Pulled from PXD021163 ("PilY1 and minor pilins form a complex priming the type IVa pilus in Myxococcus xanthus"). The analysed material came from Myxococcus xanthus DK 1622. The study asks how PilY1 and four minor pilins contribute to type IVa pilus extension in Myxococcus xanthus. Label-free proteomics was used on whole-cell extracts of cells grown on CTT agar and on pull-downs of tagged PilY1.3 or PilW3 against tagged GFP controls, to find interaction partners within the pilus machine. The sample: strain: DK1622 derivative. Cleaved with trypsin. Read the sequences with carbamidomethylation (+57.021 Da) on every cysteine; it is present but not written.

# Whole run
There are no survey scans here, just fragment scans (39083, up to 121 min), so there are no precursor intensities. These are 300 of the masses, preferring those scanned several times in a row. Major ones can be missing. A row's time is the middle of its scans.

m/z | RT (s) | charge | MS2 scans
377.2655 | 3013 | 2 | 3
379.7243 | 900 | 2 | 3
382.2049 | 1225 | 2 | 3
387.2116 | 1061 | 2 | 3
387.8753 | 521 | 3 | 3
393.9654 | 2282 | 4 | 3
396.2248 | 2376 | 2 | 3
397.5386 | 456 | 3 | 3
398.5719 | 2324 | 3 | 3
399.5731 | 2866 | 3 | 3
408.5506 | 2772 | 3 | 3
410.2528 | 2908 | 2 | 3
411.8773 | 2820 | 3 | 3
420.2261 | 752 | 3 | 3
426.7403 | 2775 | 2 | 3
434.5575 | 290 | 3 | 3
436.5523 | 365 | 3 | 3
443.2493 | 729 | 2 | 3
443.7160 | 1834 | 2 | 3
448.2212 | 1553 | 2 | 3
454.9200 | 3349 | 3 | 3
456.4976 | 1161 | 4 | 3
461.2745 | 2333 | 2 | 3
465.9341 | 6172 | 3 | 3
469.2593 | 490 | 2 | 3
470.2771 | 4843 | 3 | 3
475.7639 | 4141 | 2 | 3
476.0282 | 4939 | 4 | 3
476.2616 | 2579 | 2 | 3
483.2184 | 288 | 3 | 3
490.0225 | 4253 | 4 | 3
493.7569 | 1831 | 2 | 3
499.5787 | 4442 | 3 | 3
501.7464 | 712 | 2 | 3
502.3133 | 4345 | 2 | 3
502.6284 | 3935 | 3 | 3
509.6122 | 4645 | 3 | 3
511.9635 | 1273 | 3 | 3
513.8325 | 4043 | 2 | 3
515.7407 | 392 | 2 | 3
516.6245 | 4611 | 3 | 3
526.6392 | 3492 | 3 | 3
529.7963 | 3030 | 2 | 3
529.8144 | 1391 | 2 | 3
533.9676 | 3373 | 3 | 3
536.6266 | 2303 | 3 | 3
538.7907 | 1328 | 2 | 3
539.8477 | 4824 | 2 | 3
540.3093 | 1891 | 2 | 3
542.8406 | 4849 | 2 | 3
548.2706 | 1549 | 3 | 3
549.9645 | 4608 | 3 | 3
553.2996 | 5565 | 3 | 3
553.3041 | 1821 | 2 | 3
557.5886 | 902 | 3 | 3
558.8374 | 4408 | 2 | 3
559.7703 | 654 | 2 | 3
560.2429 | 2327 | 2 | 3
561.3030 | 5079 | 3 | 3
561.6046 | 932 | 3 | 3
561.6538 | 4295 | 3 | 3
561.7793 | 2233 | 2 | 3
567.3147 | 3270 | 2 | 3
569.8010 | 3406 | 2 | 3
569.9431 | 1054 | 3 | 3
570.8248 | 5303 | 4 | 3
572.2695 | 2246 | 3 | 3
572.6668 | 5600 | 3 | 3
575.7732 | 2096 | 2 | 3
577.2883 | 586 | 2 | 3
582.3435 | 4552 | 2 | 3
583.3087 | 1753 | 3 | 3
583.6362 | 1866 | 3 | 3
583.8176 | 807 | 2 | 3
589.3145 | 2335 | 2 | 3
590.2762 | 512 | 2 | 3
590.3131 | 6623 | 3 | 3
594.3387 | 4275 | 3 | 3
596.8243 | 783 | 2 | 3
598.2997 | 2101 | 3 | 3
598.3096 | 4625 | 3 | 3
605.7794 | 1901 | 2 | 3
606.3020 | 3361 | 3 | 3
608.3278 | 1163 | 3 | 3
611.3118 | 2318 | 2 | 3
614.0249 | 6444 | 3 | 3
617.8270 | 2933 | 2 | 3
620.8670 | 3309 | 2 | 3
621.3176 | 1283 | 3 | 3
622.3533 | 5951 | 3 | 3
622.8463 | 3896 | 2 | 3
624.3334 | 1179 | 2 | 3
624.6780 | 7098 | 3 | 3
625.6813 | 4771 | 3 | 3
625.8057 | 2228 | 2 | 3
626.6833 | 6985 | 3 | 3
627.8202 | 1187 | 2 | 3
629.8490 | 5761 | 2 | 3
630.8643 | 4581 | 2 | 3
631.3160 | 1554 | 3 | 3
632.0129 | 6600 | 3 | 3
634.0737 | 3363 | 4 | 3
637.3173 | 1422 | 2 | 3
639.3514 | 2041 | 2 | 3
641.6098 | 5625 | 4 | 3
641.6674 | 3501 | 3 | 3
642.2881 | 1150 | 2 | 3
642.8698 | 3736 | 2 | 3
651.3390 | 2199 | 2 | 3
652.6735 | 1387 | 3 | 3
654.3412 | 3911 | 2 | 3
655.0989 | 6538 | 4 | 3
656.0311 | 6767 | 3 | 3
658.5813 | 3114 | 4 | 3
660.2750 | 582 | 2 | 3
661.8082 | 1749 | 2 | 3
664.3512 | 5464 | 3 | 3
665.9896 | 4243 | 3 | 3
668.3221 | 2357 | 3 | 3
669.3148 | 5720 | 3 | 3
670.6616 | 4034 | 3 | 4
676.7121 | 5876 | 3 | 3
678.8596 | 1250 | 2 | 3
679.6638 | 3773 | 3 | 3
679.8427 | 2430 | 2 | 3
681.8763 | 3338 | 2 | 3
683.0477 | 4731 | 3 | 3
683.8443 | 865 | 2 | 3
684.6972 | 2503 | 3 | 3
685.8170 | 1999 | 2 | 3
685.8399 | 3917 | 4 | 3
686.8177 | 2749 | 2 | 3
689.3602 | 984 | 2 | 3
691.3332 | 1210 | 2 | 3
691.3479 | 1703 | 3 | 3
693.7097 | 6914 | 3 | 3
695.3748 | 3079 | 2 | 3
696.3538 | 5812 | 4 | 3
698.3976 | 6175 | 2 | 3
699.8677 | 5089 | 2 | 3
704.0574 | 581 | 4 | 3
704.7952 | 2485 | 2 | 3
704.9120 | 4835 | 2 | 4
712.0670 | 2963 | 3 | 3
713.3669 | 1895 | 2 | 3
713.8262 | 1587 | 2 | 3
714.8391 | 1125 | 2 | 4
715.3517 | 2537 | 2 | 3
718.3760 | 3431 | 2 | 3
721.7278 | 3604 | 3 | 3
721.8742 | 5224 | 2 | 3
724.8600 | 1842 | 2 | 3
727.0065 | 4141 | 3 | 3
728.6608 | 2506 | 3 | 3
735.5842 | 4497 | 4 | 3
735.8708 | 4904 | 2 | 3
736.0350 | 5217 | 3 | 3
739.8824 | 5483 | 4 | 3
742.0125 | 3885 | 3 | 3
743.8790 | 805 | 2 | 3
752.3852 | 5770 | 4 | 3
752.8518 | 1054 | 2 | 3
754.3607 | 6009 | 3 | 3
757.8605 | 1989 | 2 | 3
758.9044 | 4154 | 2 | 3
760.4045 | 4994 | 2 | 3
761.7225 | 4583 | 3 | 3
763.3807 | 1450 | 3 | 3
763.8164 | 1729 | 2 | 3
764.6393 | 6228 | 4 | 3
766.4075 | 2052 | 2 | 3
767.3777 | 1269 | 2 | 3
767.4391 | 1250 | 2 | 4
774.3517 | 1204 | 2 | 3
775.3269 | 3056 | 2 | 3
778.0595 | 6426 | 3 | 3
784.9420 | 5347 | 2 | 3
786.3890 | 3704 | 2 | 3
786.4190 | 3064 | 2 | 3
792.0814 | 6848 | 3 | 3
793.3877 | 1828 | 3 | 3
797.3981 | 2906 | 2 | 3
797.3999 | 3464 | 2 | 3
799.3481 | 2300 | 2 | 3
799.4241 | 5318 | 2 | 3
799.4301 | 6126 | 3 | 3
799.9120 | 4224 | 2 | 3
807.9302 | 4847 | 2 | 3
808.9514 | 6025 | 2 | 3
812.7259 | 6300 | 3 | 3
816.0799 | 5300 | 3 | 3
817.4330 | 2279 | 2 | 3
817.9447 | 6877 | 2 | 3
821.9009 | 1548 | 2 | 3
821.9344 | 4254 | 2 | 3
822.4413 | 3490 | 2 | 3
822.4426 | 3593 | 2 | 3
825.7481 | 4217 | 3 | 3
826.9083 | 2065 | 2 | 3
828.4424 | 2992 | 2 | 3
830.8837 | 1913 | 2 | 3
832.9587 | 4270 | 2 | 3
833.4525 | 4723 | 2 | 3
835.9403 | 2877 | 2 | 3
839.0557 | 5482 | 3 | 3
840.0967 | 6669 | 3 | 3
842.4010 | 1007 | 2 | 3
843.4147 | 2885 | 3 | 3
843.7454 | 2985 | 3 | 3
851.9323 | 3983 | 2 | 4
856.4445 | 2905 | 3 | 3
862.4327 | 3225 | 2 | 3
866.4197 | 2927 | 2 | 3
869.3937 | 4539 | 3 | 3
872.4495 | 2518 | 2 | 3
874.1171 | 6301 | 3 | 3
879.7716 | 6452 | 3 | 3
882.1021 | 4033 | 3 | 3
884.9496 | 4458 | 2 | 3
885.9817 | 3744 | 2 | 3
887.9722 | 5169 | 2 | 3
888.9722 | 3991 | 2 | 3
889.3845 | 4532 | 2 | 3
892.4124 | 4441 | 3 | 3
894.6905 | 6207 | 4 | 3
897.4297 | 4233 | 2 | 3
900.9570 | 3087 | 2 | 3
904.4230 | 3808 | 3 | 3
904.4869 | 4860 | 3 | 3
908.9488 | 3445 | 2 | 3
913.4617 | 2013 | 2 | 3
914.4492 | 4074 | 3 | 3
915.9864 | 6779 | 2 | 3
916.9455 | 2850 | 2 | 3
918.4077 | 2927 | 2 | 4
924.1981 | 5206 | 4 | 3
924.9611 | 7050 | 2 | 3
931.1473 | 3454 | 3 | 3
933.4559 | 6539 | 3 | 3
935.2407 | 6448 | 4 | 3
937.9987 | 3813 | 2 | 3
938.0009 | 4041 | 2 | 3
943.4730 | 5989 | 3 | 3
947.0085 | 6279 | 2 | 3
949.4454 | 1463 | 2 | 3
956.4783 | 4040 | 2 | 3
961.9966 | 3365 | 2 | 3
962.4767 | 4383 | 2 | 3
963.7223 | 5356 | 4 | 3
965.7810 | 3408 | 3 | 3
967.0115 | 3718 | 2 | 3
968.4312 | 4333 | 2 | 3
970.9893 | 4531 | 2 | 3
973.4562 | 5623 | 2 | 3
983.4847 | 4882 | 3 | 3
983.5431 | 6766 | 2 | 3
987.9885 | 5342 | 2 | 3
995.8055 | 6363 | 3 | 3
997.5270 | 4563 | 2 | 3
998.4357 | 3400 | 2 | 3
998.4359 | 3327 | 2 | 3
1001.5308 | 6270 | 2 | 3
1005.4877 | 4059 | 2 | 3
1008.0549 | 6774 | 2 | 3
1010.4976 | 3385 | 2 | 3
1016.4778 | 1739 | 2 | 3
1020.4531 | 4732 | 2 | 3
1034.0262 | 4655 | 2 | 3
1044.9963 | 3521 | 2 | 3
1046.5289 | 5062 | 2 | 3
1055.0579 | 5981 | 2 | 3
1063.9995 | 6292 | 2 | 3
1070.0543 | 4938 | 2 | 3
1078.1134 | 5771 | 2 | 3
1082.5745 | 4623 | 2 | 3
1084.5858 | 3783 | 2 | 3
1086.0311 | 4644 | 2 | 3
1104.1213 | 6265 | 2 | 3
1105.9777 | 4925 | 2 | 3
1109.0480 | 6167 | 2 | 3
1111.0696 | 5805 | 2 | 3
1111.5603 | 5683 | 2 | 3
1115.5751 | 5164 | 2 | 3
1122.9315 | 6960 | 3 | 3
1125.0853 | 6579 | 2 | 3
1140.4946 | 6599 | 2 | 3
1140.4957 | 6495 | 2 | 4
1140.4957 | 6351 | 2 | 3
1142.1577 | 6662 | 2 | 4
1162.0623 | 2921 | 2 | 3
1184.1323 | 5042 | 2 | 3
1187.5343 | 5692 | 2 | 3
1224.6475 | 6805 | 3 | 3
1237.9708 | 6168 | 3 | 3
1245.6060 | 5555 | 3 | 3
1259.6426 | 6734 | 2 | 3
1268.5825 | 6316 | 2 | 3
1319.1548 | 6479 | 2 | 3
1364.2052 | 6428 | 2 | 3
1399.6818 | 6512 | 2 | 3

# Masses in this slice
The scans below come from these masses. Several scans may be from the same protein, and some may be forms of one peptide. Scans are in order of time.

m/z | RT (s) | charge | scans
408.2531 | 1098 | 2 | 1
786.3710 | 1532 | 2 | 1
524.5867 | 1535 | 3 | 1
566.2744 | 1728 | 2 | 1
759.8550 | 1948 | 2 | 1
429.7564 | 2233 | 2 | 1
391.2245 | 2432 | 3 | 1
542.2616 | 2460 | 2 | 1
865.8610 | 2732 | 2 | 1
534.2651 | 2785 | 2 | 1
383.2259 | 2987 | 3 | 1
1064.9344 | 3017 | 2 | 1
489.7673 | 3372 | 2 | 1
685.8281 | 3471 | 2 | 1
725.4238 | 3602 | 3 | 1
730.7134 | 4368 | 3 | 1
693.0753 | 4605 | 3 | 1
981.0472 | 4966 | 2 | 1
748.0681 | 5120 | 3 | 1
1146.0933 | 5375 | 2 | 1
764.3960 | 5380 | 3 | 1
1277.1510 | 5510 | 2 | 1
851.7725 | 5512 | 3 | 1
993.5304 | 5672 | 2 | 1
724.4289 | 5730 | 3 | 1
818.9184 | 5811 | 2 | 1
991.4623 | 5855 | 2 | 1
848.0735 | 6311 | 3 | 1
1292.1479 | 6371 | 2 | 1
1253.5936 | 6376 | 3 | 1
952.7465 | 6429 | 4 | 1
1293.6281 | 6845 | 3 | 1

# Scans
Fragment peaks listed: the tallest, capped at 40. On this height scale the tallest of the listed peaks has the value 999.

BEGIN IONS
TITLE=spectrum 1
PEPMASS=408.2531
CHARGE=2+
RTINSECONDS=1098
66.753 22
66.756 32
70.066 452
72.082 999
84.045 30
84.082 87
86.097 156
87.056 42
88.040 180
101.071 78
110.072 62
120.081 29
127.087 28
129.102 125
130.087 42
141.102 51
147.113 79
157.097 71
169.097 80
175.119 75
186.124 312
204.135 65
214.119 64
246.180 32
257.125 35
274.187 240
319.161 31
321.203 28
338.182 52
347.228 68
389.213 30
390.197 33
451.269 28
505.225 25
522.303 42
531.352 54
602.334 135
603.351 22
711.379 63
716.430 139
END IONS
Interpretation: VGQAITVK
Match probability: 0.99
Not ruled out: none found
Protein: Alpha-2-macroglobulin (MXAN_2417, Q1D9N6)
Annotation: 147.113 y(1) | 246.180 y(2) | 347.228 y(3) | 531.352 y(5) | 716.430 y(7) | 157.097 b(2) | 130.087 y(1)-NH3 | 321.203 y(6)-H2O²⁺ | 338.182 b(4)-H2O | 451.269 b(5)-H2O | 129.102 a(2) | 257.125 int. GQA | 72.082 Imm-V | 84.045 Imm-Q-NH3 | 84.082 Imm-K-NH3 | 86.097 Imm-L/I | 101.071 Imm-Q
Another precursor seems to contribute: VTHIAPPDADGK [z=3] - 204.135 y(2) | 319.161 y(3) | 390.197 y(4) | 505.225 y(5) | 522.303 b(5)

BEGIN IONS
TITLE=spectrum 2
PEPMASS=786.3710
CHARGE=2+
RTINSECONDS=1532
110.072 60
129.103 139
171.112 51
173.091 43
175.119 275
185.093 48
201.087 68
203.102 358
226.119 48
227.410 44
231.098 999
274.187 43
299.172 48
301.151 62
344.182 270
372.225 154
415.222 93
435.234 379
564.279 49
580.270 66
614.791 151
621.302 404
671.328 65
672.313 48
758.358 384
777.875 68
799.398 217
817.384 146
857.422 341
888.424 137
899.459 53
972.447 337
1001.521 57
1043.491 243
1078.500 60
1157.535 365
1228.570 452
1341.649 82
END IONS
Interpretation: TEIANADVHGEPYR
Match probability: 0.90
Not ruled out: none found
Protein: Alpha-2-macroglobulin (MXAN_2417, Q1D9N6)
Annotation: 175.119 y(1) | 435.234 y(3) | 564.279 y(4) | 621.302 y(5) | 758.358 y(6) | 857.422 y(7) | 972.447 y(8) | 1043.491 y(9) | 1157.535 y(10) | 1228.570 y(11) | 614.791 y(11)²⁺ | 1341.649 y(12) | 671.328 y(12)²⁺ | 231.098 b(2) | 344.182 b(3) | 415.222 b(4) | 203.102 a(2) | 777.875 p-NH3²⁺ | 299.172 int. IAN | 110.072 Imm-H

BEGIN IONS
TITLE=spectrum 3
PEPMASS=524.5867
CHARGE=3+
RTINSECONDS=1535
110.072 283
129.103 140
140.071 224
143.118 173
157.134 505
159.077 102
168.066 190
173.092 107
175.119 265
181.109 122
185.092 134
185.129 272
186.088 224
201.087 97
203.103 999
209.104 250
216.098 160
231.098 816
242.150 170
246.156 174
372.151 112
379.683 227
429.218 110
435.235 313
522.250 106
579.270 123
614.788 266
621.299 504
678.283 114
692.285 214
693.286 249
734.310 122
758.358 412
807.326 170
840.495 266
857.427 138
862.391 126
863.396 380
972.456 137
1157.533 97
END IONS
The same neutral mass as scan 2, at another charge and at about the same time. Recurring here: scan 2's y(1), y(3), y(5), y(6), y(7), y(8), y(10) and y(11)²⁺.
Interpretation: TEIANADVHGEPYR
Match probability: 0.99
Not ruled out: none found
Protein: Alpha-2-macroglobulin (MXAN_2417, Q1D9N6)
Annotation: 175.119 y(1) | 435.235 y(3) | 621.299 y(5) | 758.358 y(6) | 379.683 y(6)²⁺ | 857.427 y(7) | 429.218 y(7)²⁺ | 972.456 y(8) | 522.250 y(9)²⁺ | 1157.533 y(10) | 579.270 y(10)²⁺ | 614.788 y(11)²⁺ | 231.098 b(2) | 203.103 a(2) | 157.134 int. IA-CO | 185.129 int. IA | 186.088 int. AN | 372.151 int. ANAD | 110.072 Imm-H

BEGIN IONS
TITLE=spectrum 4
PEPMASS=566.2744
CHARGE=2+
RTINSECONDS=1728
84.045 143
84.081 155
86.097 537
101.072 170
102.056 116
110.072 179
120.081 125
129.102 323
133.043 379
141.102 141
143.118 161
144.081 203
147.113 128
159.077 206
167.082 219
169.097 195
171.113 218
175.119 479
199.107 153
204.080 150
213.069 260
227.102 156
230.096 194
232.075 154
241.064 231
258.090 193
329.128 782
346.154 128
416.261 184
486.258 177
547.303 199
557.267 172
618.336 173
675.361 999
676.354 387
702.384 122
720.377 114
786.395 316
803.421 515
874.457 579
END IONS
Interpretation: CPAQGAMGALR
Match probability: 0.99
Not ruled out: none found
Protein: Alpha-2-macroglobulin (MXAN_2417, Q1D9N6)
Annotation: 175.119 y(1) | 416.261 y(4) | 547.303 y(5) | 618.336 y(6) | 675.361 y(7) | 803.421 y(8) | 874.457 y(9) | 486.258 y(10)²⁺ | 258.090 b(2) | 329.128 b(3) | 786.395 y(8)-NH3 | 133.043 a(1) | 230.096 a(2) | 557.267 p-H2O²⁺ | 141.102 int. PA-CO | 169.097 int. PA | 84.045 Imm-Q-NH3 | 86.097 Imm-L/I | 101.072 Imm-Q

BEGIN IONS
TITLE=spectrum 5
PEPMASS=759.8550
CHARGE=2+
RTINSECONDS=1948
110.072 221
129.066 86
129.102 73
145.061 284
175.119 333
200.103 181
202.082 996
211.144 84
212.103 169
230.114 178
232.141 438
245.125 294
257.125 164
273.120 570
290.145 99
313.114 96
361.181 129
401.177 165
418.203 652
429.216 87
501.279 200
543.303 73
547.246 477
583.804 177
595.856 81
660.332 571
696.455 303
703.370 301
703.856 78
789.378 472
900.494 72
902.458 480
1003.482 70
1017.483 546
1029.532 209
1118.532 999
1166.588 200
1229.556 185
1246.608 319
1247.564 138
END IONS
Interpretation: SGGAQTDLELEGEGR
Match probability: 0.99
Not ruled out: none found
Protein: Alpha-2-macroglobulin (MXAN_2417, Q1D9N6)
Annotation: 175.119 y(1) | 232.141 y(2) | 361.181 y(3) | 418.203 y(4) | 547.246 y(5) | 660.332 y(6) | 789.378 y(7) | 902.458 y(8) | 1017.483 y(9) | 1118.532 y(10) | 145.061 b(2) | 202.082 b(3) | 273.120 b(4) | 401.177 b(5) | 1229.556 y(11)-NH3 | 245.125 a(4) | 129.066 int. GA | 200.103 int. AQ | 212.103 int. QT-H2O | 230.114 int. QT | 257.125 int. GAQ

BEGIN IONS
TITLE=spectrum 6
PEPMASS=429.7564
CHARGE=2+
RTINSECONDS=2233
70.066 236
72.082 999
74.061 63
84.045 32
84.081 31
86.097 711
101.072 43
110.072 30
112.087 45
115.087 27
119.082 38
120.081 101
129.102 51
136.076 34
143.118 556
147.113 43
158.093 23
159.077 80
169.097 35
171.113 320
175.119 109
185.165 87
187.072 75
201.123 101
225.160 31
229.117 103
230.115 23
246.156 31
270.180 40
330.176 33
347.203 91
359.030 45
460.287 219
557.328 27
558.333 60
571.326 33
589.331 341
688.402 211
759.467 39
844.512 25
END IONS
Interpretation: GLVEITAR
Match probability: 0.99
Not ruled out: none found
Protein: Alpha-2-macroglobulin (MXAN_2417, Q1D9N6)
Annotation: 175.119 y(1) | 246.156 y(2) | 347.203 y(3) | 460.287 y(4) | 589.331 y(5) | 688.402 y(6) | 171.113 b(2) | 270.180 b(3) | 158.093 y(1)-NH3 | 330.176 y(3)-NH3 | 571.326 y(5)-H2O | 143.118 a(2) | 201.123 int. VE-CO | 229.117 int. VE | 72.082 Imm-V | 74.061 Imm-T | 84.045 Imm-E-H2O | 86.097 Imm-L/I | 112.087 Imm-R-NH3

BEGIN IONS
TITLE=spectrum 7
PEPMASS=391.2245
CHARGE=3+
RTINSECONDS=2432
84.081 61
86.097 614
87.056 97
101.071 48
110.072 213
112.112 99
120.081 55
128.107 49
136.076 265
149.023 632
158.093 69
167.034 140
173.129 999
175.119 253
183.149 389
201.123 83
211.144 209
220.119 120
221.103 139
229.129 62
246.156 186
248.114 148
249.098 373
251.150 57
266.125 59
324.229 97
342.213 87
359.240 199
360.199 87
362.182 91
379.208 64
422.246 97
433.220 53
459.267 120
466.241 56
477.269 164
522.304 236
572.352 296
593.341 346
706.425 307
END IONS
Interpretation: SLQHLAYLAR
Match probability: 0.99
Not ruled out: none found
Protein: Alpha-2-macroglobulin (MXAN_2417, Q1D9N6)
Annotation: 175.119 y(1) | 246.156 y(2) | 359.240 y(3) | 522.304 y(4) | 593.341 y(5) | 706.425 y(6) | 422.246 y(7)²⁺ | 201.123 b(2) | 466.241 b(4) | 158.093 y(1)-NH3 | 229.129 y(2)-NH3 | 342.213 y(3)-NH3 | 173.129 a(2) | 251.150 int. HL | 266.125 int. QH | 379.208 int. LQH | 86.097 Imm-L/I | 101.071 Imm-Q | 110.072 Imm-H | 136.076 Imm-Y

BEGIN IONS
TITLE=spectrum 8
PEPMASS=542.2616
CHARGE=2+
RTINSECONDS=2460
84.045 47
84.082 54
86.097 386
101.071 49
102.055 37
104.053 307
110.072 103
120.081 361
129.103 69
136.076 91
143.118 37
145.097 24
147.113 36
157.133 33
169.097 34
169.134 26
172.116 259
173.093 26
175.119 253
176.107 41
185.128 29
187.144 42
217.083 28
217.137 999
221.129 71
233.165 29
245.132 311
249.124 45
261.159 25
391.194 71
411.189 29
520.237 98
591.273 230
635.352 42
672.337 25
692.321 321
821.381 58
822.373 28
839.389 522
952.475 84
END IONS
Interpretation: MLFTAETDR
Match probability: 0.99
Not ruled out: none found
Protein: Alpha-2-macroglobulin (MXAN_2417, Q1D9N6)
Annotation: 175.119 y(1) | 391.194 y(3) | 520.237 y(4) | 591.273 y(5) | 692.321 y(6) | 839.389 y(7) | 952.475 y(8) | 245.132 b(2) | 821.381 y(7)-H2O | 411.189 y(7)-H2O²⁺ | 217.137 a(2) | 145.097 int. TA-CO | 173.093 int. TA | 217.083 int. TD | 221.129 int. FT-CO | 233.165 int. LF-CO | 249.124 int. FT | 261.159 int. LF | 84.045 Imm-E-H2O | 86.097 Imm-L/I | 102.055 Imm-E | 104.053 Imm-M | 120.081 Imm-F

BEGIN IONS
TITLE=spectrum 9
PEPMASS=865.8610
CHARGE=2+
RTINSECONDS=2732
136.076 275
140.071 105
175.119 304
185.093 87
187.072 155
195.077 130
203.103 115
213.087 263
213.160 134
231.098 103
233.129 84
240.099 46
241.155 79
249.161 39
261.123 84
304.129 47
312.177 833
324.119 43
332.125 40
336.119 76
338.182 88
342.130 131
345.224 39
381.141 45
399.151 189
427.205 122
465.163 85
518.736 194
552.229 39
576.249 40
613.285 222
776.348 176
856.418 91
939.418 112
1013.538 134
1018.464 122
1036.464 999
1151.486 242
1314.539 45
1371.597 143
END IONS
Interpretation: ETEGYDPYYWDHR
Match probability: 0.99
Not ruled out: none found
Protein: Alpha-2-macroglobulin (MXAN_2417, Q1D9N6)
Annotation: 175.119 y(1) | 312.177 y(2) | 427.205 y(3) | 613.285 y(4) | 776.348 y(5) | 939.418 y(6) | 1036.464 y(7) | 518.736 y(7)²⁺ | 1151.486 y(8) | 576.249 y(8)²⁺ | 231.098 b(2) | 213.087 b(2)-H2O | 342.130 b(3)-H2O | 399.151 b(4)-H2O | 203.103 a(2) | 187.072 int. EG | 233.129 int. PY-CO | 261.123 int. PY | 336.119 int. GYD | 465.163 int. EGYD | 136.076 Imm-Y

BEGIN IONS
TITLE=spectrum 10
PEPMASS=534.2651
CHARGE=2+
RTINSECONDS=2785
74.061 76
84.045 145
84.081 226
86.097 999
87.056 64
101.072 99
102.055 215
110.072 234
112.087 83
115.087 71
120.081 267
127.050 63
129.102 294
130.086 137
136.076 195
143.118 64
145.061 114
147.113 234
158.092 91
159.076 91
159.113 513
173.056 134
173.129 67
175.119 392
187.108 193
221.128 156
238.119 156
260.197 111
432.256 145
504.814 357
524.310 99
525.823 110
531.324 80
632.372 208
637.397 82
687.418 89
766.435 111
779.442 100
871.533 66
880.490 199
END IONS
Interpretation: DGEELTYLK
Match probability: 0.99
Not ruled out: none found
Protein: Alpha-2-macroglobulin (MXAN_2417, Q1D9N6)
Annotation: 147.113 y(1) | 260.197 y(2) | 524.310 y(4) | 637.397 y(5) | 766.435 y(6) | 173.056 b(2) | 129.102 y(1)-H2O | 130.086 y(1)-NH3 | 145.061 a(2) | 74.061 Imm-T | 84.045 Imm-E-H2O | 84.081 Imm-K-NH3 | 86.097 Imm-L/I | 102.055 Imm-E | 136.076 Imm-Y

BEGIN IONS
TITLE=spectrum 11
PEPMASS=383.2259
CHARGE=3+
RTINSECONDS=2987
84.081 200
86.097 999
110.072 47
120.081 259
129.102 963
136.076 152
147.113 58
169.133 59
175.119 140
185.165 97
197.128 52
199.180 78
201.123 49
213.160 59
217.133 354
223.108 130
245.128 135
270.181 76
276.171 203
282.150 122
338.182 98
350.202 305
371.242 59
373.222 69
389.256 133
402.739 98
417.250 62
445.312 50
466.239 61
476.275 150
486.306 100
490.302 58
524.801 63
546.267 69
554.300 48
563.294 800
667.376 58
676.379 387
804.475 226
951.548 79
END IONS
Interpretation: VPFKLPQYR
Match probability: 0.99
Not ruled out: none found
Protein: Alpha-2-macroglobulin (MXAN_2417, Q1D9N6)
Annotation: 175.119 y(1) | 338.182 y(2) | 466.239 y(3) | 563.294 y(4) | 282.150 y(4)²⁺ | 676.379 y(5) | 804.475 y(6) | 402.739 y(6)²⁺ | 951.548 y(7) | 476.275 y(7)²⁺ | 524.801 y(8)²⁺ | 350.202 y(8)³⁺ | 197.128 b(2) | 546.267 y(4)-NH3 | 169.133 a(2) | 217.133 int. PF-CO | 245.128 int. PF | 276.171 int. FK | 373.222 int. PFK | 389.256 int. FKL | 486.306 int. PFKL | 84.081 Imm-K-NH3 | 86.097 Imm-L/I | 120.081 Imm-F | 136.076 Imm-Y

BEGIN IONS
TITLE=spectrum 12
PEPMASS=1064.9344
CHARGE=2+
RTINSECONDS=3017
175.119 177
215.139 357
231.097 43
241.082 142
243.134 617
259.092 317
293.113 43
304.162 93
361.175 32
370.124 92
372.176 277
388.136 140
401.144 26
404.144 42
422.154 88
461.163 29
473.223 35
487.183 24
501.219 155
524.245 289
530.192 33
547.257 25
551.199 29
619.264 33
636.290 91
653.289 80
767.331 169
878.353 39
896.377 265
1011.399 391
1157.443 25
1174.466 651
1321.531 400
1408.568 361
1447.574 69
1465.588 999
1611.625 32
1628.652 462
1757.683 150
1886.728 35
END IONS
Interpretation: LEEEYGSFYDENEGYER
Match probability: 0.99
Not ruled out: none found
Protein: Alpha-2-macroglobulin (MXAN_2417, Q1D9N6)
Annotation: 175.119 y(1) | 304.162 y(2) | 524.245 y(4) | 653.289 y(5) | 767.331 y(6) | 896.377 y(7) | 1011.399 y(8) | 1174.466 y(9) | 1321.531 y(10) | 1408.568 y(11) | 1465.588 y(12) | 1628.652 y(13) | 1757.683 y(14) | 1886.728 y(15) | 243.134 b(2) | 372.176 b(3) | 501.219 b(4) | 1157.443 y(9)-NH3 | 1447.574 y(12)-H2O | 1611.625 y(13)-NH3 | 215.139 a(2) | 473.223 a(4) | 231.097 int. EE-CO | 241.082 int. EE-H2O | 259.092 int. EE | 293.113 int. EY | 370.124 int. EEE-H2O | 388.136 int. EEE | 404.144 int. EEY-H2O | 422.154 int. EEY | 551.199 int. EEEY

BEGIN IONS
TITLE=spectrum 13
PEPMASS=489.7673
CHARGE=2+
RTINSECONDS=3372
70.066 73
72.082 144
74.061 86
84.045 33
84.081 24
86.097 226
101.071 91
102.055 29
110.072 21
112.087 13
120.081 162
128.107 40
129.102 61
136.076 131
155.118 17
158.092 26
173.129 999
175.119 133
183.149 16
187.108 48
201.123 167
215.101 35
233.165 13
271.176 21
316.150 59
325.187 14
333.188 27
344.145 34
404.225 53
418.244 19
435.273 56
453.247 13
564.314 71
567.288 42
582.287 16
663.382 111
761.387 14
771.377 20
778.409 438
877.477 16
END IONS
Interpretation: TVDVEFLR
Match probability: 0.99
Not ruled out: none found
Protein: Alpha-2-macroglobulin (MXAN_2417, Q1D9N6)
Annotation: 175.119 y(1) | 435.273 y(3) | 564.314 y(4) | 663.382 y(5) | 778.409 y(6) | 877.477 y(7) | 201.123 b(2) | 316.150 b(3) | 158.092 y(1)-NH3 | 271.176 y(2)-NH3 | 418.244 y(3)-NH3 | 761.387 y(6)-NH3 | 74.061 a(1) | 173.129 a(2) | 187.108 int. VD-CO | 215.101 int. VD | 344.145 int. DVE | 72.082 Imm-V | 84.045 Imm-E-H2O | 86.097 Imm-L/I | 102.055 Imm-E | 112.087 Imm-R-NH3 | 120.081 Imm-F

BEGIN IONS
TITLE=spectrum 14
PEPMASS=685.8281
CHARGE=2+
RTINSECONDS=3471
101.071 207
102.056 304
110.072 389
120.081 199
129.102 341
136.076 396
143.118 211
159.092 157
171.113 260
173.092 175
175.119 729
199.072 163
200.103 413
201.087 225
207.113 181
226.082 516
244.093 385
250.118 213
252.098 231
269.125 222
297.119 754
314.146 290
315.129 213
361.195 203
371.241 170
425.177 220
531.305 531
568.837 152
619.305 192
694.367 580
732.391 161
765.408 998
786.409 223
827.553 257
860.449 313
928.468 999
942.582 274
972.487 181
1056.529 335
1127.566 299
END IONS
Interpretation: ENAQYAYGLWR
Match probability: 0.99
Not ruled out: none found
Protein: Alpha-2-macroglobulin (MXAN_2417, Q1D9N6)
Annotation: 175.119 y(1) | 361.195 y(2) | 531.305 y(4) | 694.367 y(5) | 765.408 y(6) | 928.468 y(7) | 1056.529 y(8) | 1127.566 y(9) | 244.093 b(2) | 315.129 b(3) | 226.082 b(2)-H2O | 297.119 b(3)-H2O | 425.177 b(4)-H2O | 102.056 a(1) | 143.118 int. GL-CO | 171.113 int. GL | 200.103 int. AQ | 314.146 int. NAQ | 101.071 Imm-Q | 136.076 Imm-Y | 159.092 Imm-W

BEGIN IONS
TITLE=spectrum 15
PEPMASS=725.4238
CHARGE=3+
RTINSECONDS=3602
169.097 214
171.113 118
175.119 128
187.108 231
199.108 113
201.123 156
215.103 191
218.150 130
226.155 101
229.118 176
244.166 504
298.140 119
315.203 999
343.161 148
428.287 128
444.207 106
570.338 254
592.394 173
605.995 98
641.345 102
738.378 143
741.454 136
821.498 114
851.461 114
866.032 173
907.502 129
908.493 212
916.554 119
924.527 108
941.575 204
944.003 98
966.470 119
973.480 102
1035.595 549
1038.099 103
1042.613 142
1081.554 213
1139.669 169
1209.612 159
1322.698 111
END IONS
Interpretation: VDQTPRPLKPTSLELALPAK
Match probability: 0.99
Not ruled out: none found
Protein: Alpha-2-macroglobulin (MXAN_2417, Q1D9N6)
Annotation: 218.150 y(2) | 315.203 y(3) | 428.287 y(4) | 741.454 y(7) | 941.575 y(9) | 1042.613 y(10) | 1139.669 y(11) | 570.338 y(11)²⁺ | 866.032 y(16)²⁺ | 916.554 y(17)²⁺ | 1038.099 y(19)²⁺ | 215.103 b(2) | 343.161 b(3) | 444.207 b(4) | 907.502 b(8) | 1035.595 b(9) | 201.123 y(2)-NH3 | 187.108 a(2) | 169.097 int. PA | 171.113 int. TP-CO | 199.108 int. TP | 226.155 int. KP | 592.394 int. PRPLK
Another precursor seems to contribute: KLQTEIFSDLTR [z=2] - 175.119 y(1) | 738.378 y(6) | 851.461 y(7) | 1081.554 y(9) | 1209.612 y(10) | 1322.698 y(11)

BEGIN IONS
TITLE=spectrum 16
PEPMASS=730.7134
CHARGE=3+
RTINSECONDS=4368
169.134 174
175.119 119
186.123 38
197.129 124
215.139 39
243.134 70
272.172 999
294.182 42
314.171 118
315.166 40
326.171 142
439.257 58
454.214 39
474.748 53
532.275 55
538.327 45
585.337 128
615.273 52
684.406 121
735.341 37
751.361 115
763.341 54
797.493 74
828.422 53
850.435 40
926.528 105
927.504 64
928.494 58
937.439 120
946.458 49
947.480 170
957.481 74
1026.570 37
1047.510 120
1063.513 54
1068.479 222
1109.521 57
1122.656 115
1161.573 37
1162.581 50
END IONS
Interpretation: GQDDKAPPAGMPVELVVVDPR
Match probability: 0.90
Not ruled out: none found
Protein: Alpha-2-macroglobulin (MXAN_2417, Q1D9N6)
Annotation: 175.119 y(1) | 272.172 y(2) | 585.337 y(5) | 684.406 y(6) | 797.493 y(7) | 926.528 y(8) | 1122.656 y(10) | 615.273 b(6) | 937.439 b(10) | 1068.479 b(11) | 169.134 int. PV-CO | 197.129 int. PV | 215.139 int. EL-CO | 243.134 int. EL | 314.171 int. VVD | 315.166 int. DKA | 326.171 int. PVE | 439.257 int. PVEL | 454.214 int. PPAGM | 538.327 int. PVELV

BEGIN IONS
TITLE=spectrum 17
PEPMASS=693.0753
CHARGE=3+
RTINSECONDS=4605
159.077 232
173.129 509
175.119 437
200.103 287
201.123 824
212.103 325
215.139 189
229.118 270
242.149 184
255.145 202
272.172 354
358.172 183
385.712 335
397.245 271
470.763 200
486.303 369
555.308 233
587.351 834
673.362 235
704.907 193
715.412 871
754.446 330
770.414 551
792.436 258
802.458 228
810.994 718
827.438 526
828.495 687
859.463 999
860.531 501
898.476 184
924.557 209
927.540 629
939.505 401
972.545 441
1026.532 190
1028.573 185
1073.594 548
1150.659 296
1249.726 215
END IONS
Interpretation: ASAQVLVRDPLVLQTTLPR
Match probability: 0.99
Not ruled out: none found
Protein: Alpha-2-macroglobulin (MXAN_2417, Q1D9N6)
Annotation: 175.119 y(1) | 272.172 y(2) | 486.303 y(4) | 587.351 y(5) | 715.412 y(6) | 828.495 y(7) | 754.446 y(13)²⁺ | 810.994 y(14)²⁺ | 860.531 y(15)²⁺ | 924.557 y(16)²⁺ | 159.077 b(2) | 358.172 b(4) | 470.763 b(9)²⁺ | 1150.659 b(11) | 1249.726 b(12) | 255.145 y(2)-NH3 | 212.103 b(3)-H2O | 200.103 int. AQ | 215.139 int. TL | 242.149 int. LQ

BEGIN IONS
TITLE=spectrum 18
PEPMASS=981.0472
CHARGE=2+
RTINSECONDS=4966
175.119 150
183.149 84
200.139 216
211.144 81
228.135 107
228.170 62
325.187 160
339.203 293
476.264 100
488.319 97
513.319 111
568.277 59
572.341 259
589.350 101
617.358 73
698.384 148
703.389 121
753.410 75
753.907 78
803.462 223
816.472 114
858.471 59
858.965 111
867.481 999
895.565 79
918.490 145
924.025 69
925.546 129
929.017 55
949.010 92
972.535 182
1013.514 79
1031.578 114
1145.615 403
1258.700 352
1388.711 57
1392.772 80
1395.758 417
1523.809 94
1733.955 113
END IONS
Interpretation: NLPLQHLNLDSVELTVR
Match probability: 0.99
Not ruled out: none found
Protein: Alpha-2-macroglobulin (MXAN_2417, Q1D9N6)
Annotation: 175.119 y(1) | 488.319 y(4) | 617.358 y(5) | 803.462 y(7) | 918.490 y(8) | 1031.578 y(9) | 1145.615 y(10) | 1258.700 y(11) | 1395.758 y(12) | 698.384 y(12)²⁺ | 1523.809 y(13) | 1733.955 y(15) | 867.481 y(15)²⁺ | 924.025 y(16)²⁺ | 228.135 b(2) | 325.187 b(3) | 703.389 b(6) | 816.472 b(7) | 753.410 y(13)-H2O²⁺ | 858.471 y(15)-H2O²⁺ | 858.965 y(15)-NH3²⁺ | 200.139 a(2) | 972.535 p-NH3²⁺ | 183.149 int. LP-CO | 211.144 int. LP | 339.203 int. PLQ | 476.264 int. PLQH | 753.907 y(13)-H2O²⁺ iso1

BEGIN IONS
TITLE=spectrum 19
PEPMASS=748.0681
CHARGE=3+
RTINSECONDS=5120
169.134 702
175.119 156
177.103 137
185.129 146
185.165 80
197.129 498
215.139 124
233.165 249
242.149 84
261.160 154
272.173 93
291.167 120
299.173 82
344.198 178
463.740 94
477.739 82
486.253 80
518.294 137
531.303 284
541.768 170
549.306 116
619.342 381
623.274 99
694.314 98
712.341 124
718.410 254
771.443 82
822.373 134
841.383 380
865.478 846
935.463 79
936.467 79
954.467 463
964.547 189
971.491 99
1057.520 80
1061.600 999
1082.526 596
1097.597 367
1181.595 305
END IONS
Interpretation: FLAQHDEIQVPVFVTNLSGK
Match probability: 0.99
Not ruled out: none found
Protein: Alpha-2-macroglobulin (MXAN_2417, Q1D9N6)
Annotation: 291.167 y(3) | 518.294 y(5) | 619.342 y(6) | 718.410 y(7) | 865.478 y(8) | 964.547 y(9) | 1061.600 y(10) | 531.303 y(10)²⁺ | 261.160 b(2) | 712.341 b(6) | 841.383 b(7) | 954.467 b(8) | 477.739 b(8)²⁺ | 1082.526 b(9) | 541.768 b(9)²⁺ | 1181.595 b(10) | 936.467 b(8)-H2O | 233.165 a(2) | 169.134 int. VP-CO | 185.129 int. LA | 197.129 int. VP | 242.149 int. IQ | 344.198 int. PVF

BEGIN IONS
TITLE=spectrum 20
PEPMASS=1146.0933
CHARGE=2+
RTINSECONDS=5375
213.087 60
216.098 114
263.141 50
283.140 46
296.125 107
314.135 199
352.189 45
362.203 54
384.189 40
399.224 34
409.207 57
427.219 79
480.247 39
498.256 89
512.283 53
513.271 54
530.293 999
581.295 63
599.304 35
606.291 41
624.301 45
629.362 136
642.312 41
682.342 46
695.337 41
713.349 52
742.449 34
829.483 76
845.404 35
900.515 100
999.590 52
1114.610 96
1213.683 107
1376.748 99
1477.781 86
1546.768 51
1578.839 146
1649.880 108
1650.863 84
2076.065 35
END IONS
Interpretation: SQPDTLATTYVDVASLVPANTK
Match probability: 0.99
Not ruled out: none found
Protein: Alpha-2-macroglobulin (MXAN_2417, Q1D9N6)
Annotation: 362.203 y(3) | 530.293 y(5) | 629.362 y(6) | 742.449 y(7) | 829.483 y(8) | 900.515 y(9) | 999.590 y(10) | 1114.610 y(11) | 1213.683 y(12) | 1376.748 y(13) | 1477.781 y(14) | 1578.839 y(15) | 1649.880 y(16) | 2076.065 y(20) | 216.098 b(2) | 642.312 b(6) | 713.349 b(7) | 512.283 y(5)-H2O | 513.271 y(5)-NH3 | 296.125 b(3)-NH3 | 624.301 b(6)-H2O | 695.337 b(7)-H2O | 213.087 int. PD | 263.141 int. YV | 283.140 int. PAN | 314.135 int. PDT | 384.189 int. PANT | 427.219 int. PDTL | 498.256 int. PDTLA | 599.304 int. PDTLAT

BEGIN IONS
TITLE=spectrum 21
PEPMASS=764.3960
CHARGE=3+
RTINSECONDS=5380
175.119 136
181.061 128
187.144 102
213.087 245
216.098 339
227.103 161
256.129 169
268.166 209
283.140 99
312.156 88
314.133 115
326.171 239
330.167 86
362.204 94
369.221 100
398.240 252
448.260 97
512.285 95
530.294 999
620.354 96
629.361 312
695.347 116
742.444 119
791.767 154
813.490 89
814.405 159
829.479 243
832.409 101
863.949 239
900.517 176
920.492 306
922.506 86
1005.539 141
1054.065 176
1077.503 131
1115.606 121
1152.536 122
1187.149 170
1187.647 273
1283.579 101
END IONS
The same neutral mass as scan 20, at another charge and at about the same time. Recurring here: that scan's b(2), y(3), y(5), y(6), y(7), y(8) and y(9).
Interpretation: SQPDTLATTYVDVASLVPANTK
Match probability: 0.90
Not ruled out: none found
Protein: Alpha-2-macroglobulin (MXAN_2417, Q1D9N6)
Annotation: 362.204 y(3) | 530.294 y(5) | 629.361 y(6) | 742.444 y(7) | 829.479 y(8) | 900.517 y(9) | 216.098 b(2) | 512.285 y(5)-H2O | 268.166 int. VPA | 283.140 int. PAN | 312.156 int. DTL-H2O | 314.133 int. PDT | 330.167 int. DTL

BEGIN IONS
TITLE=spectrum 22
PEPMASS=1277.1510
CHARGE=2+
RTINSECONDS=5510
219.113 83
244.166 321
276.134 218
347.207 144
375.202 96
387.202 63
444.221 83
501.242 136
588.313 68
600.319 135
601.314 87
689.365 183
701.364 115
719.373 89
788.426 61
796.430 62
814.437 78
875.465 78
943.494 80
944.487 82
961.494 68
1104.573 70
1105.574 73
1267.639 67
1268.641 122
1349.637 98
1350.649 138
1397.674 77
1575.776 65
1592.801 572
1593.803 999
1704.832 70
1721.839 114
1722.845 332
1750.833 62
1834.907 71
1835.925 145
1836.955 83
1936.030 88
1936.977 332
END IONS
Interpretation: AFGVGSVTLEPVEYTQSVTMNVPK
Match probability: 0.99
Not ruled out: none found
Protein: Alpha-2-macroglobulin (MXAN_2417, Q1D9N6)
Annotation: 244.166 y(2) | 588.313 y(5) | 689.365 y(6) | 788.426 y(7) | 875.465 y(8) | 1104.573 y(10) | 1267.639 y(11) | 1592.801 y(14) | 1721.839 y(15) | 1834.907 y(16) | 219.113 b(2) | 276.134 b(3) | 375.202 b(4) | 719.373 b(8) | 961.494 b(10) | 1575.776 y(14)-NH3 | 1704.832 y(15)-NH3 | 501.242 b(6)-H2O | 600.319 b(7)-H2O | 701.364 b(8)-H2O | 814.437 b(9)-H2O | 943.494 b(10)-H2O | 347.207 a(4) | 1268.641 p-NH3²⁺ | 1105.574 y(10) iso1 | 1593.803 y(14) iso1 | 1835.925 y(16) iso1

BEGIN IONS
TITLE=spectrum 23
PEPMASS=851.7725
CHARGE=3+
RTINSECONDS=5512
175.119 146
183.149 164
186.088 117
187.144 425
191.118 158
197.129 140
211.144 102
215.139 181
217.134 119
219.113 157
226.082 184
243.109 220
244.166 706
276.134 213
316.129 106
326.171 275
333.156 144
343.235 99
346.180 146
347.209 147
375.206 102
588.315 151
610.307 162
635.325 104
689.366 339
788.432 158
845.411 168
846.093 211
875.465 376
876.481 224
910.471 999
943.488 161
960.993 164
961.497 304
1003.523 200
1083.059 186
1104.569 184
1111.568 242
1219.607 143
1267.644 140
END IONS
The same neutral mass as scan 22, in a different charge state and at about the same time. The peaks in common include that scan's b(10), y(2), y(5), y(6), y(7), y(8), y(10) and y(11).
Interpretation: AFGVGSVTLEPVEYTQSVTMNVPK
Match probability: 0.99
Not ruled out: none found
Protein: Alpha-2-macroglobulin (MXAN_2417, Q1D9N6)
Annotation: 244.166 y(2) | 343.235 y(3) | 588.315 y(5) | 689.366 y(6) | 788.432 y(7) | 875.465 y(8) | 1003.523 y(9) | 1104.569 y(10) | 1267.644 y(11) | 219.113 b(2) | 276.134 b(3) | 375.206 b(4) | 961.497 b(10) | 943.488 b(10)-H2O | 191.118 a(2) | 347.209 a(4) | 846.093 p-NH3³⁺ | 187.144 int. TL-CO | 197.129 int. PV | 215.139 int. TL | 326.171 int. EPV

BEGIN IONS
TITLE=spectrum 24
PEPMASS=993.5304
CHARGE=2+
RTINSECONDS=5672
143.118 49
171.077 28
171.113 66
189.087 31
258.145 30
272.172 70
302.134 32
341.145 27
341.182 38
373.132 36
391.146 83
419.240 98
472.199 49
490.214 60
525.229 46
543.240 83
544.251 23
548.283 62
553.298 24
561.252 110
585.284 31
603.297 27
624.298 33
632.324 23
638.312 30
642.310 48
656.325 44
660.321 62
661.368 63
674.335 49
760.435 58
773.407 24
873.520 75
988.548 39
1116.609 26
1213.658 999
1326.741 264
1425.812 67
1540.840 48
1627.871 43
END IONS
Interpretation: AVSTSDVLPQDIVIEFPR
Match probability: 0.99
Not ruled out: none found
Protein: Alpha-2-macroglobulin (MXAN_2417, Q1D9N6)
Annotation: 272.172 y(2) | 419.240 y(3) | 548.283 y(4) | 661.368 y(5) | 760.435 y(6) | 873.520 y(7) | 988.548 y(8) | 1116.609 y(9) | 1213.658 y(10) | 1326.741 y(11) | 1425.812 y(12) | 1540.840 y(13) | 1627.871 y(14) | 171.113 b(2) | 258.145 b(3) | 561.252 b(6) | 660.321 b(7) | 773.407 b(8) | 341.182 b(4)-H2O | 543.240 b(6)-H2O | 642.310 b(7)-H2O | 143.118 a(2) | 632.324 a(7) | 171.077 int. ST-H2O | 189.087 int. ST | 302.134 int. SDV | 341.145 int. PQD | 391.146 int. STSD | 553.298 int. PQDIV

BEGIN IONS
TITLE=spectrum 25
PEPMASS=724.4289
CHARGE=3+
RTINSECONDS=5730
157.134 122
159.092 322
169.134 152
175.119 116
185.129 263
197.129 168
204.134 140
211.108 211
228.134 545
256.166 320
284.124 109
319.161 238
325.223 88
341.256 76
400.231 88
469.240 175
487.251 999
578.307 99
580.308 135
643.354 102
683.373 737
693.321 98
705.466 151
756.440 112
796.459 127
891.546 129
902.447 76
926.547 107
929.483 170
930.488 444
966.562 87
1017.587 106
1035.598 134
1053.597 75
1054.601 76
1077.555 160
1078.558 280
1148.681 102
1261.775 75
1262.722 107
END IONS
Interpretation: VQPVKPVALWSGLLPVPAN(+0.98)GK
Match probability: 0.98
Not ruled out: none found
Protein: Alpha-2-macroglobulin (MXAN_2417, Q1D9N6)
Annotation: 204.134 y(2) | 319.161 y(3) | 487.251 y(5) | 683.373 y(7) | 796.459 y(8) | 966.562 y(10) | 1053.597 y(11) | 228.134 b(2) | 1262.722 b(12) | 891.546 b(17)²⁺ | 211.108 b(2)-NH3 | 157.134 int. AL-CO | 169.134 int. PV-CO | 185.129 int. AL | 197.129 int. PV | 284.124 int. PAN(+0.98) | 325.223 int. PVK | 159.092 Imm-W | 1054.601 y(11) iso1

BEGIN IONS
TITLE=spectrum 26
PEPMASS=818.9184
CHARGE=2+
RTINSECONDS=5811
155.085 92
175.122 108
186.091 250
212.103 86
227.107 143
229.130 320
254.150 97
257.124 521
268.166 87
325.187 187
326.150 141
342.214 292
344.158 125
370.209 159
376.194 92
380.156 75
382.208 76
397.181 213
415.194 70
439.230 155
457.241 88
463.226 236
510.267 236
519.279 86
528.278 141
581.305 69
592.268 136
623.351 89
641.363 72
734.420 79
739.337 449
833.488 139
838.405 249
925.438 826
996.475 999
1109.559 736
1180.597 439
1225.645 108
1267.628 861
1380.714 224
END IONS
Interpretation: GAGALSALASVFESGSGR
Match probability: 0.99
Not ruled out: none found
Protein: Alpha-2-macroglobulin (MXAN_2417, Q1D9N6)
Annotation: 376.194 y(4) | 463.226 y(5) | 592.268 y(6) | 739.337 y(7) | 838.405 y(8) | 925.438 y(9) | 996.475 y(10) | 1109.559 y(11) | 1180.597 y(12) | 1267.628 y(13) | 1380.714 y(14) | 257.124 b(4) | 370.209 b(5) | 457.241 b(6) | 528.278 b(7) | 641.363 b(8) | 439.230 b(6)-H2O | 510.267 b(7)-H2O | 623.351 b(8)-H2O | 229.130 a(4) | 342.214 a(5)
Another precursor seems to contribute: HVTPVSLVPEVAPYTVFVDGISK [z=3] - 519.279 y(5) | 734.420 b(7) | 833.488 b(8) | 1225.645 y(11)

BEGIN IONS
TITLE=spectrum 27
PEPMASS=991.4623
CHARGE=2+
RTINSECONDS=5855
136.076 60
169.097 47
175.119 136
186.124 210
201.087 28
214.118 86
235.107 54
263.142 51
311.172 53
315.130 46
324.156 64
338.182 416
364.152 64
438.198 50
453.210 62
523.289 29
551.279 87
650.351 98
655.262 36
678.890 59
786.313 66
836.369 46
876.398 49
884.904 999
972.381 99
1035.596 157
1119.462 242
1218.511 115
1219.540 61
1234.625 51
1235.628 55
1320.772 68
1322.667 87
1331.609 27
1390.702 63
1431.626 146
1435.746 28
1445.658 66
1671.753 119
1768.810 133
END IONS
Interpretation: NVPPENLVFWMSDDYR
Match probability: 0.99
Not ruled out: none found
Protein: Alpha-2-macroglobulin (MXAN_2417, Q1D9N6)
Annotation: 175.119 y(1) | 338.182 y(2) | 453.210 y(3) | 655.262 y(5) | 786.313 y(6) | 972.381 y(7) | 1119.462 y(8) | 1218.511 y(9) | 1331.609 y(10) | 1445.658 y(11) | 1671.753 y(13) | 836.369 y(13)²⁺ | 1768.810 y(14) | 884.904 y(14)²⁺ | 214.118 b(2) | 311.172 b(3) | 876.398 y(14)-NH3²⁺ | 186.124 a(2) | 324.156 int. PPE | 438.198 int. PPEN | 551.279 int. PPENL | 650.351 int. PPENLV | 136.076 Imm-Y

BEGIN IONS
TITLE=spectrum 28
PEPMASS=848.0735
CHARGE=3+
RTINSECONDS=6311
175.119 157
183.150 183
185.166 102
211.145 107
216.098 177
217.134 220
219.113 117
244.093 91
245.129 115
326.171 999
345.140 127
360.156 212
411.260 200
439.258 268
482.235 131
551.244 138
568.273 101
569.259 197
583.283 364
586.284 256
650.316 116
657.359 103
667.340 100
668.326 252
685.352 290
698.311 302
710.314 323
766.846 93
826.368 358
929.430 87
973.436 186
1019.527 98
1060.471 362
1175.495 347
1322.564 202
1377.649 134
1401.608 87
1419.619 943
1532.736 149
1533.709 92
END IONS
Interpretation: TNEAGLVPLDLPFDSFQDTGSYR
Match probability: 0.99
Not ruled out: none found
Protein: Alpha-2-macroglobulin (MXAN_2417, Q1D9N6)
Annotation: 175.119 y(1) | 482.235 y(4) | 583.283 y(5) | 698.311 y(6) | 826.368 y(7) | 973.436 y(8) | 1060.471 y(9) | 1175.495 y(10) | 1322.564 y(11) | 1419.619 y(12) | 710.314 y(12)²⁺ | 929.430 y(16)²⁺ | 216.098 b(2) | 345.140 b(3) | 586.284 b(6) | 685.352 b(7) | 1401.608 y(12)-H2O | 568.273 b(6)-H2O | 569.259 b(6)-NH3 | 667.340 b(7)-H2O | 668.326 b(7)-NH3 | 657.359 a(7) | 183.150 int. PL-CO | 211.145 int. PL | 217.134 int. PF-CO | 244.093 int. NE | 245.129 int. PF | 326.171 int. PLD | 360.156 int. PFD | 439.258 int. PLDL

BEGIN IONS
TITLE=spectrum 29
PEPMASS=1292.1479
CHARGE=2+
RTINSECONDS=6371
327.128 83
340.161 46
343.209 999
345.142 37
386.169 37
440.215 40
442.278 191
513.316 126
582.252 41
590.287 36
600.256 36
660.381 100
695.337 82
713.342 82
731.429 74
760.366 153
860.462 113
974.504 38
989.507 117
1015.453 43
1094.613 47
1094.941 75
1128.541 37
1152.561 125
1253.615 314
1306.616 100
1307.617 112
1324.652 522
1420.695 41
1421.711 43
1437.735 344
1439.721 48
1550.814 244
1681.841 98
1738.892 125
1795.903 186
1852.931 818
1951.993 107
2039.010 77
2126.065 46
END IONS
Interpretation: IDAGTSSVGGGMLLATYEEAFAVPAR
Match probability: 0.99
Not ruled out: none found
Protein: Alpha-2-macroglobulin (MXAN_2417, Q1D9N6)
Annotation: 343.209 y(3) | 442.278 y(4) | 513.316 y(5) | 660.381 y(6) | 731.429 y(7) | 860.462 y(8) | 989.507 y(9) | 1152.561 y(10) | 1253.615 y(11) | 1324.652 y(12) | 1437.735 y(13) | 1550.814 y(14) | 1681.841 y(15) | 1738.892 y(16) | 1795.903 y(17) | 1852.931 y(18) | 1951.993 y(19) | 2039.010 y(20) | 2126.065 y(21) | 1307.617 y(12)-NH3 | 1420.695 y(13)-NH3 | 440.215 b(5)-H2O | 713.342 b(8)-H2O | 1015.453 b(12)-H2O | 1128.541 b(13)-H2O | 345.142 int. DAGT

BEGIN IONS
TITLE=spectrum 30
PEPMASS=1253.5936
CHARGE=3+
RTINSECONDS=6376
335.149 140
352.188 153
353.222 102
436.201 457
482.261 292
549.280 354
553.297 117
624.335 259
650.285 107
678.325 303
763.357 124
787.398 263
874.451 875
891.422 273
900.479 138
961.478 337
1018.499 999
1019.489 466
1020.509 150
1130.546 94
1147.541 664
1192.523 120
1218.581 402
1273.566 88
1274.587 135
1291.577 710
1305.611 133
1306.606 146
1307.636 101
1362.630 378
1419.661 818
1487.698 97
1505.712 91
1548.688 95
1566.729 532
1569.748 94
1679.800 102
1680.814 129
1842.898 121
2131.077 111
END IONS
Interpretation: TEQAGYLQGDEVPVGVEAAYLFGGSAEGSPVELTCR as its M+2 isotope
Match probability: 0.99
Not ruled out: none found
Protein: Alpha-2-macroglobulin (MXAN_2417, Q1D9N6)
Annotation: 335.149 y(2) | 436.201 y(3) | 549.280 y(4) | 678.325 y(5) | 874.451 y(7) | 961.478 y(8) | 1018.499 y(9) | 1147.541 y(10) | 1218.581 y(11) | 1305.611 y(12) | 1362.630 y(13) | 1419.661 y(14) | 1566.729 y(15) | 1679.800 y(16) | 1842.898 y(17) | 650.285 b(6) | 763.357 b(7) | 891.422 b(8) | 1192.523 b(11) | 1291.577 b(12) | 1487.698 b(14) | 1548.688 y(15)-H2O | 1273.566 b(12)-H2O | 482.261 int. PVGVE | 553.297 int. PVGVEA | 1306.606 y(12) iso1 | 1680.814 y(16) iso1

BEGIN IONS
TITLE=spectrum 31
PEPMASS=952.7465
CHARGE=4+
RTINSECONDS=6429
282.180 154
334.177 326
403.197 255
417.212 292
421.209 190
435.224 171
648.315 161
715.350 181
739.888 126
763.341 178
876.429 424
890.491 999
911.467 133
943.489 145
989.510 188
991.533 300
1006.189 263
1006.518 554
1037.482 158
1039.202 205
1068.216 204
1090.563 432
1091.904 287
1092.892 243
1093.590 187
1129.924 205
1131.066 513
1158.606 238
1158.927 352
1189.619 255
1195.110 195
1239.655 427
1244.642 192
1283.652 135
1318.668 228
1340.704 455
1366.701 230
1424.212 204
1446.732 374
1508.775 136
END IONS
Interpretation: YAVSLASVGLDSGVVKPAAVGDWSHTFTTPPFQFVR as its M+1 isotope
Match probability: 0.90
Not ruled out: none found
Protein: Alpha-2-macroglobulin (MXAN_2417, Q1D9N6)
Annotation: 890.491 y(7) | 991.533 y(8) | 1239.655 y(10) | 1340.704 y(11) | 1131.066 y(20)²⁺ | 1195.110 y(21)²⁺ | 1244.642 y(22)²⁺ | 1508.775 y(28)²⁺ | 1006.189 y(28)³⁺ | 1039.202 y(29)³⁺ | 1068.216 y(30)³⁺ | 1091.904 y(31)³⁺ | 1158.606 y(33)³⁺ | 334.177 b(3) | 421.209 b(4) | 403.197 b(4)-H2O | 1006.518 y(28)³⁺ iso1

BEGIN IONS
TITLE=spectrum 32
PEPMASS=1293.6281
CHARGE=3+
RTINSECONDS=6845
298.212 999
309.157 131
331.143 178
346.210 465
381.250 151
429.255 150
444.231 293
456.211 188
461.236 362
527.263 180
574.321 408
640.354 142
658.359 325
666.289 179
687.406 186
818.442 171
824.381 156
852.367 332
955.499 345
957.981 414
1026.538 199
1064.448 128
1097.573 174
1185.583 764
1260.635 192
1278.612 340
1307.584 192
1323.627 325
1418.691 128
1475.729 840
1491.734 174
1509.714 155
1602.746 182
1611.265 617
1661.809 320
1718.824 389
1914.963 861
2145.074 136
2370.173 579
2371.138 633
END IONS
Interpretation: ILAMQTPSGGFGYWPGATEPVGWGSAYAAHMLLDAQK
Match probability: 0.99
Not ruled out: none found
Protein: Alpha-2-macroglobulin (MXAN_2417, Q1D9N6)
Annotation: 346.210 y(3) | 461.236 y(4) | 574.321 y(5) | 687.406 y(6) | 818.442 y(7) | 955.499 y(8) | 1026.538 y(9) | 1097.573 y(10) | 1260.635 y(11) | 1418.691 y(13) | 1475.729 y(14) | 1661.809 y(15) | 1718.824 y(16) | 1914.963 y(18) | 957.981 y(18)²⁺ | 2145.074 y(20) | 2370.173 y(23) | 1185.583 y(23)²⁺ | 1278.612 y(24)²⁺ | 1611.265 y(31)²⁺ | 298.212 b(3) | 429.255 b(4) | 658.359 b(6) | 1323.627 b(13) | 1509.714 b(14) | 1602.746 y(31)-NH3²⁺ | 640.354 b(6)-H2O | 1491.734 b(14)-H2O | 331.143 int. AMQ | 444.231 int. LAMQ | 456.211 int. PGATE

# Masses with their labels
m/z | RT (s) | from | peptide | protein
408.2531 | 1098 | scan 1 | VGQAITVK | Alpha-2-macroglobulin (Q1D9N6)
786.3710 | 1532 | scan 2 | TEIANADVHGEPYR | Alpha-2-macroglobulin (Q1D9N6)
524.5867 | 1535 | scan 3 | TEIANADVHGEPYR | Alpha-2-macroglobulin (Q1D9N6)
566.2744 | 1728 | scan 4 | CPAQGAMGALR | Alpha-2-macroglobulin (Q1D9N6)
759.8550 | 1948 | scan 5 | SGGAQTDLELEGEGR | Alpha-2-macroglobulin (Q1D9N6)
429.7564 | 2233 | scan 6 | GLVEITAR | Alpha-2-macroglobulin (Q1D9N6)
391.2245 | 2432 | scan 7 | SLQHLAYLAR | Alpha-2-macroglobulin (Q1D9N6)
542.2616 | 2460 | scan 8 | MLFTAETDR | Alpha-2-macroglobulin (Q1D9N6)
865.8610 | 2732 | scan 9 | ETEGYDPYYWDHR | Alpha-2-macroglobulin (Q1D9N6)
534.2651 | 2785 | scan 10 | DGEELTYLK | Alpha-2-macroglobulin (Q1D9N6)
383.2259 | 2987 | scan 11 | VPFKLPQYR | Alpha-2-macroglobulin (Q1D9N6)
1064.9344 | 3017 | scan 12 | LEEEYGSFYDENEGYER | Alpha-2-macroglobulin (Q1D9N6)
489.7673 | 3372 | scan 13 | TVDVEFLR | Alpha-2-macroglobulin (Q1D9N6)
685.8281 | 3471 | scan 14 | ENAQYAYGLWR | Alpha-2-macroglobulin (Q1D9N6)
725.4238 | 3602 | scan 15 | VDQTPRPLKPTSLELALPAK | Alpha-2-macroglobulin (Q1D9N6)
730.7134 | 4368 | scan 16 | GQDDKAPPAGMPVELVVVDPR | Alpha-2-macroglobulin (Q1D9N6)
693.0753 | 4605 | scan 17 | ASAQVLVRDPLVLQTTLPR | Alpha-2-macroglobulin (Q1D9N6)
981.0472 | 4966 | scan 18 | NLPLQHLNLDSVELTVR | Alpha-2-macroglobulin (Q1D9N6)
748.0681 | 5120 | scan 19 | FLAQHDEIQVPVFVTNLSGK | Alpha-2-macroglobulin (Q1D9N6)
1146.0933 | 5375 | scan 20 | SQPDTLATTYVDVASLVPANTK | Alpha-2-macroglobulin (Q1D9N6)
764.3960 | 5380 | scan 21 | SQPDTLATTYVDVASLVPANTK | Alpha-2-macroglobulin (Q1D9N6)
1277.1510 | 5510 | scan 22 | AFGVGSVTLEPVEYTQSVTMNVPK | Alpha-2-macroglobulin (Q1D9N6)
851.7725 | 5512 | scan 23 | AFGVGSVTLEPVEYTQSVTMNVPK | Alpha-2-macroglobulin (Q1D9N6)
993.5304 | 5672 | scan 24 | AVSTSDVLPQDIVIEFPR | Alpha-2-macroglobulin (Q1D9N6)
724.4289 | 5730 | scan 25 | VQPVKPVALWSGLLPVPAN(+0.98)GK | Alpha-2-macroglobulin (Q1D9N6)
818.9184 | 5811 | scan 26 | GAGALSALASVFESGSGR | Alpha-2-macroglobulin (Q1D9N6)
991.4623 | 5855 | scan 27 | NVPPENLVFWMSDDYR | Alpha-2-macroglobulin (Q1D9N6)
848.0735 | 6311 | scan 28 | TNEAGLVPLDLPFDSFQDTGSYR | Alpha-2-macroglobulin (Q1D9N6)
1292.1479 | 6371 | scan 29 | IDAGTSSVGGGMLLATYEEAFAVPAR | Alpha-2-macroglobulin (Q1D9N6)
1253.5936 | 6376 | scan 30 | TEQAGYLQGDEVPVGVEAAYLFGGSAEGSPVELTCR as its M+2 isotope | Alpha-2-macroglobulin (Q1D9N6)
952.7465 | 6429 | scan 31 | YAVSLASVGLDSGVVKPAAVGDWSHTFTTPPFQFVR as its M+1 isotope | Alpha-2-macroglobulin (Q1D9N6)
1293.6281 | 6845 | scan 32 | ILAMQTPSGGFGYWPGATEPVGWGSAYAAHMLLDAQK | Alpha-2-macroglobulin (Q1D9N6)

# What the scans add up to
- Scans 1, 2, 3, 4, 5, 6, 7, 8, 9, 10, 11, 12, 13, 14, 15, 16, 17, 18, 19, 20, 21, 22, 23, 24, 25, 26, 27, 28, 29, 30, 31 and 32: 29 peptides of Alpha-2-macroglobulin (MXAN_2417, Q1D9N6). These scans cover residues 80-97, 145-180, 317-329, 376-401, 421-453, 473-502, 596-604, 610-623, 653-673, 684-706, 737-772, 782-792, 820-848, 903-927, 968-982, 992-1011, 1014-1021, 1030-1038, 1088-1111, 1199-1219, 1222-1230, 1248-1286, 1416-1425 and 1472-1508 of its 1913 residues.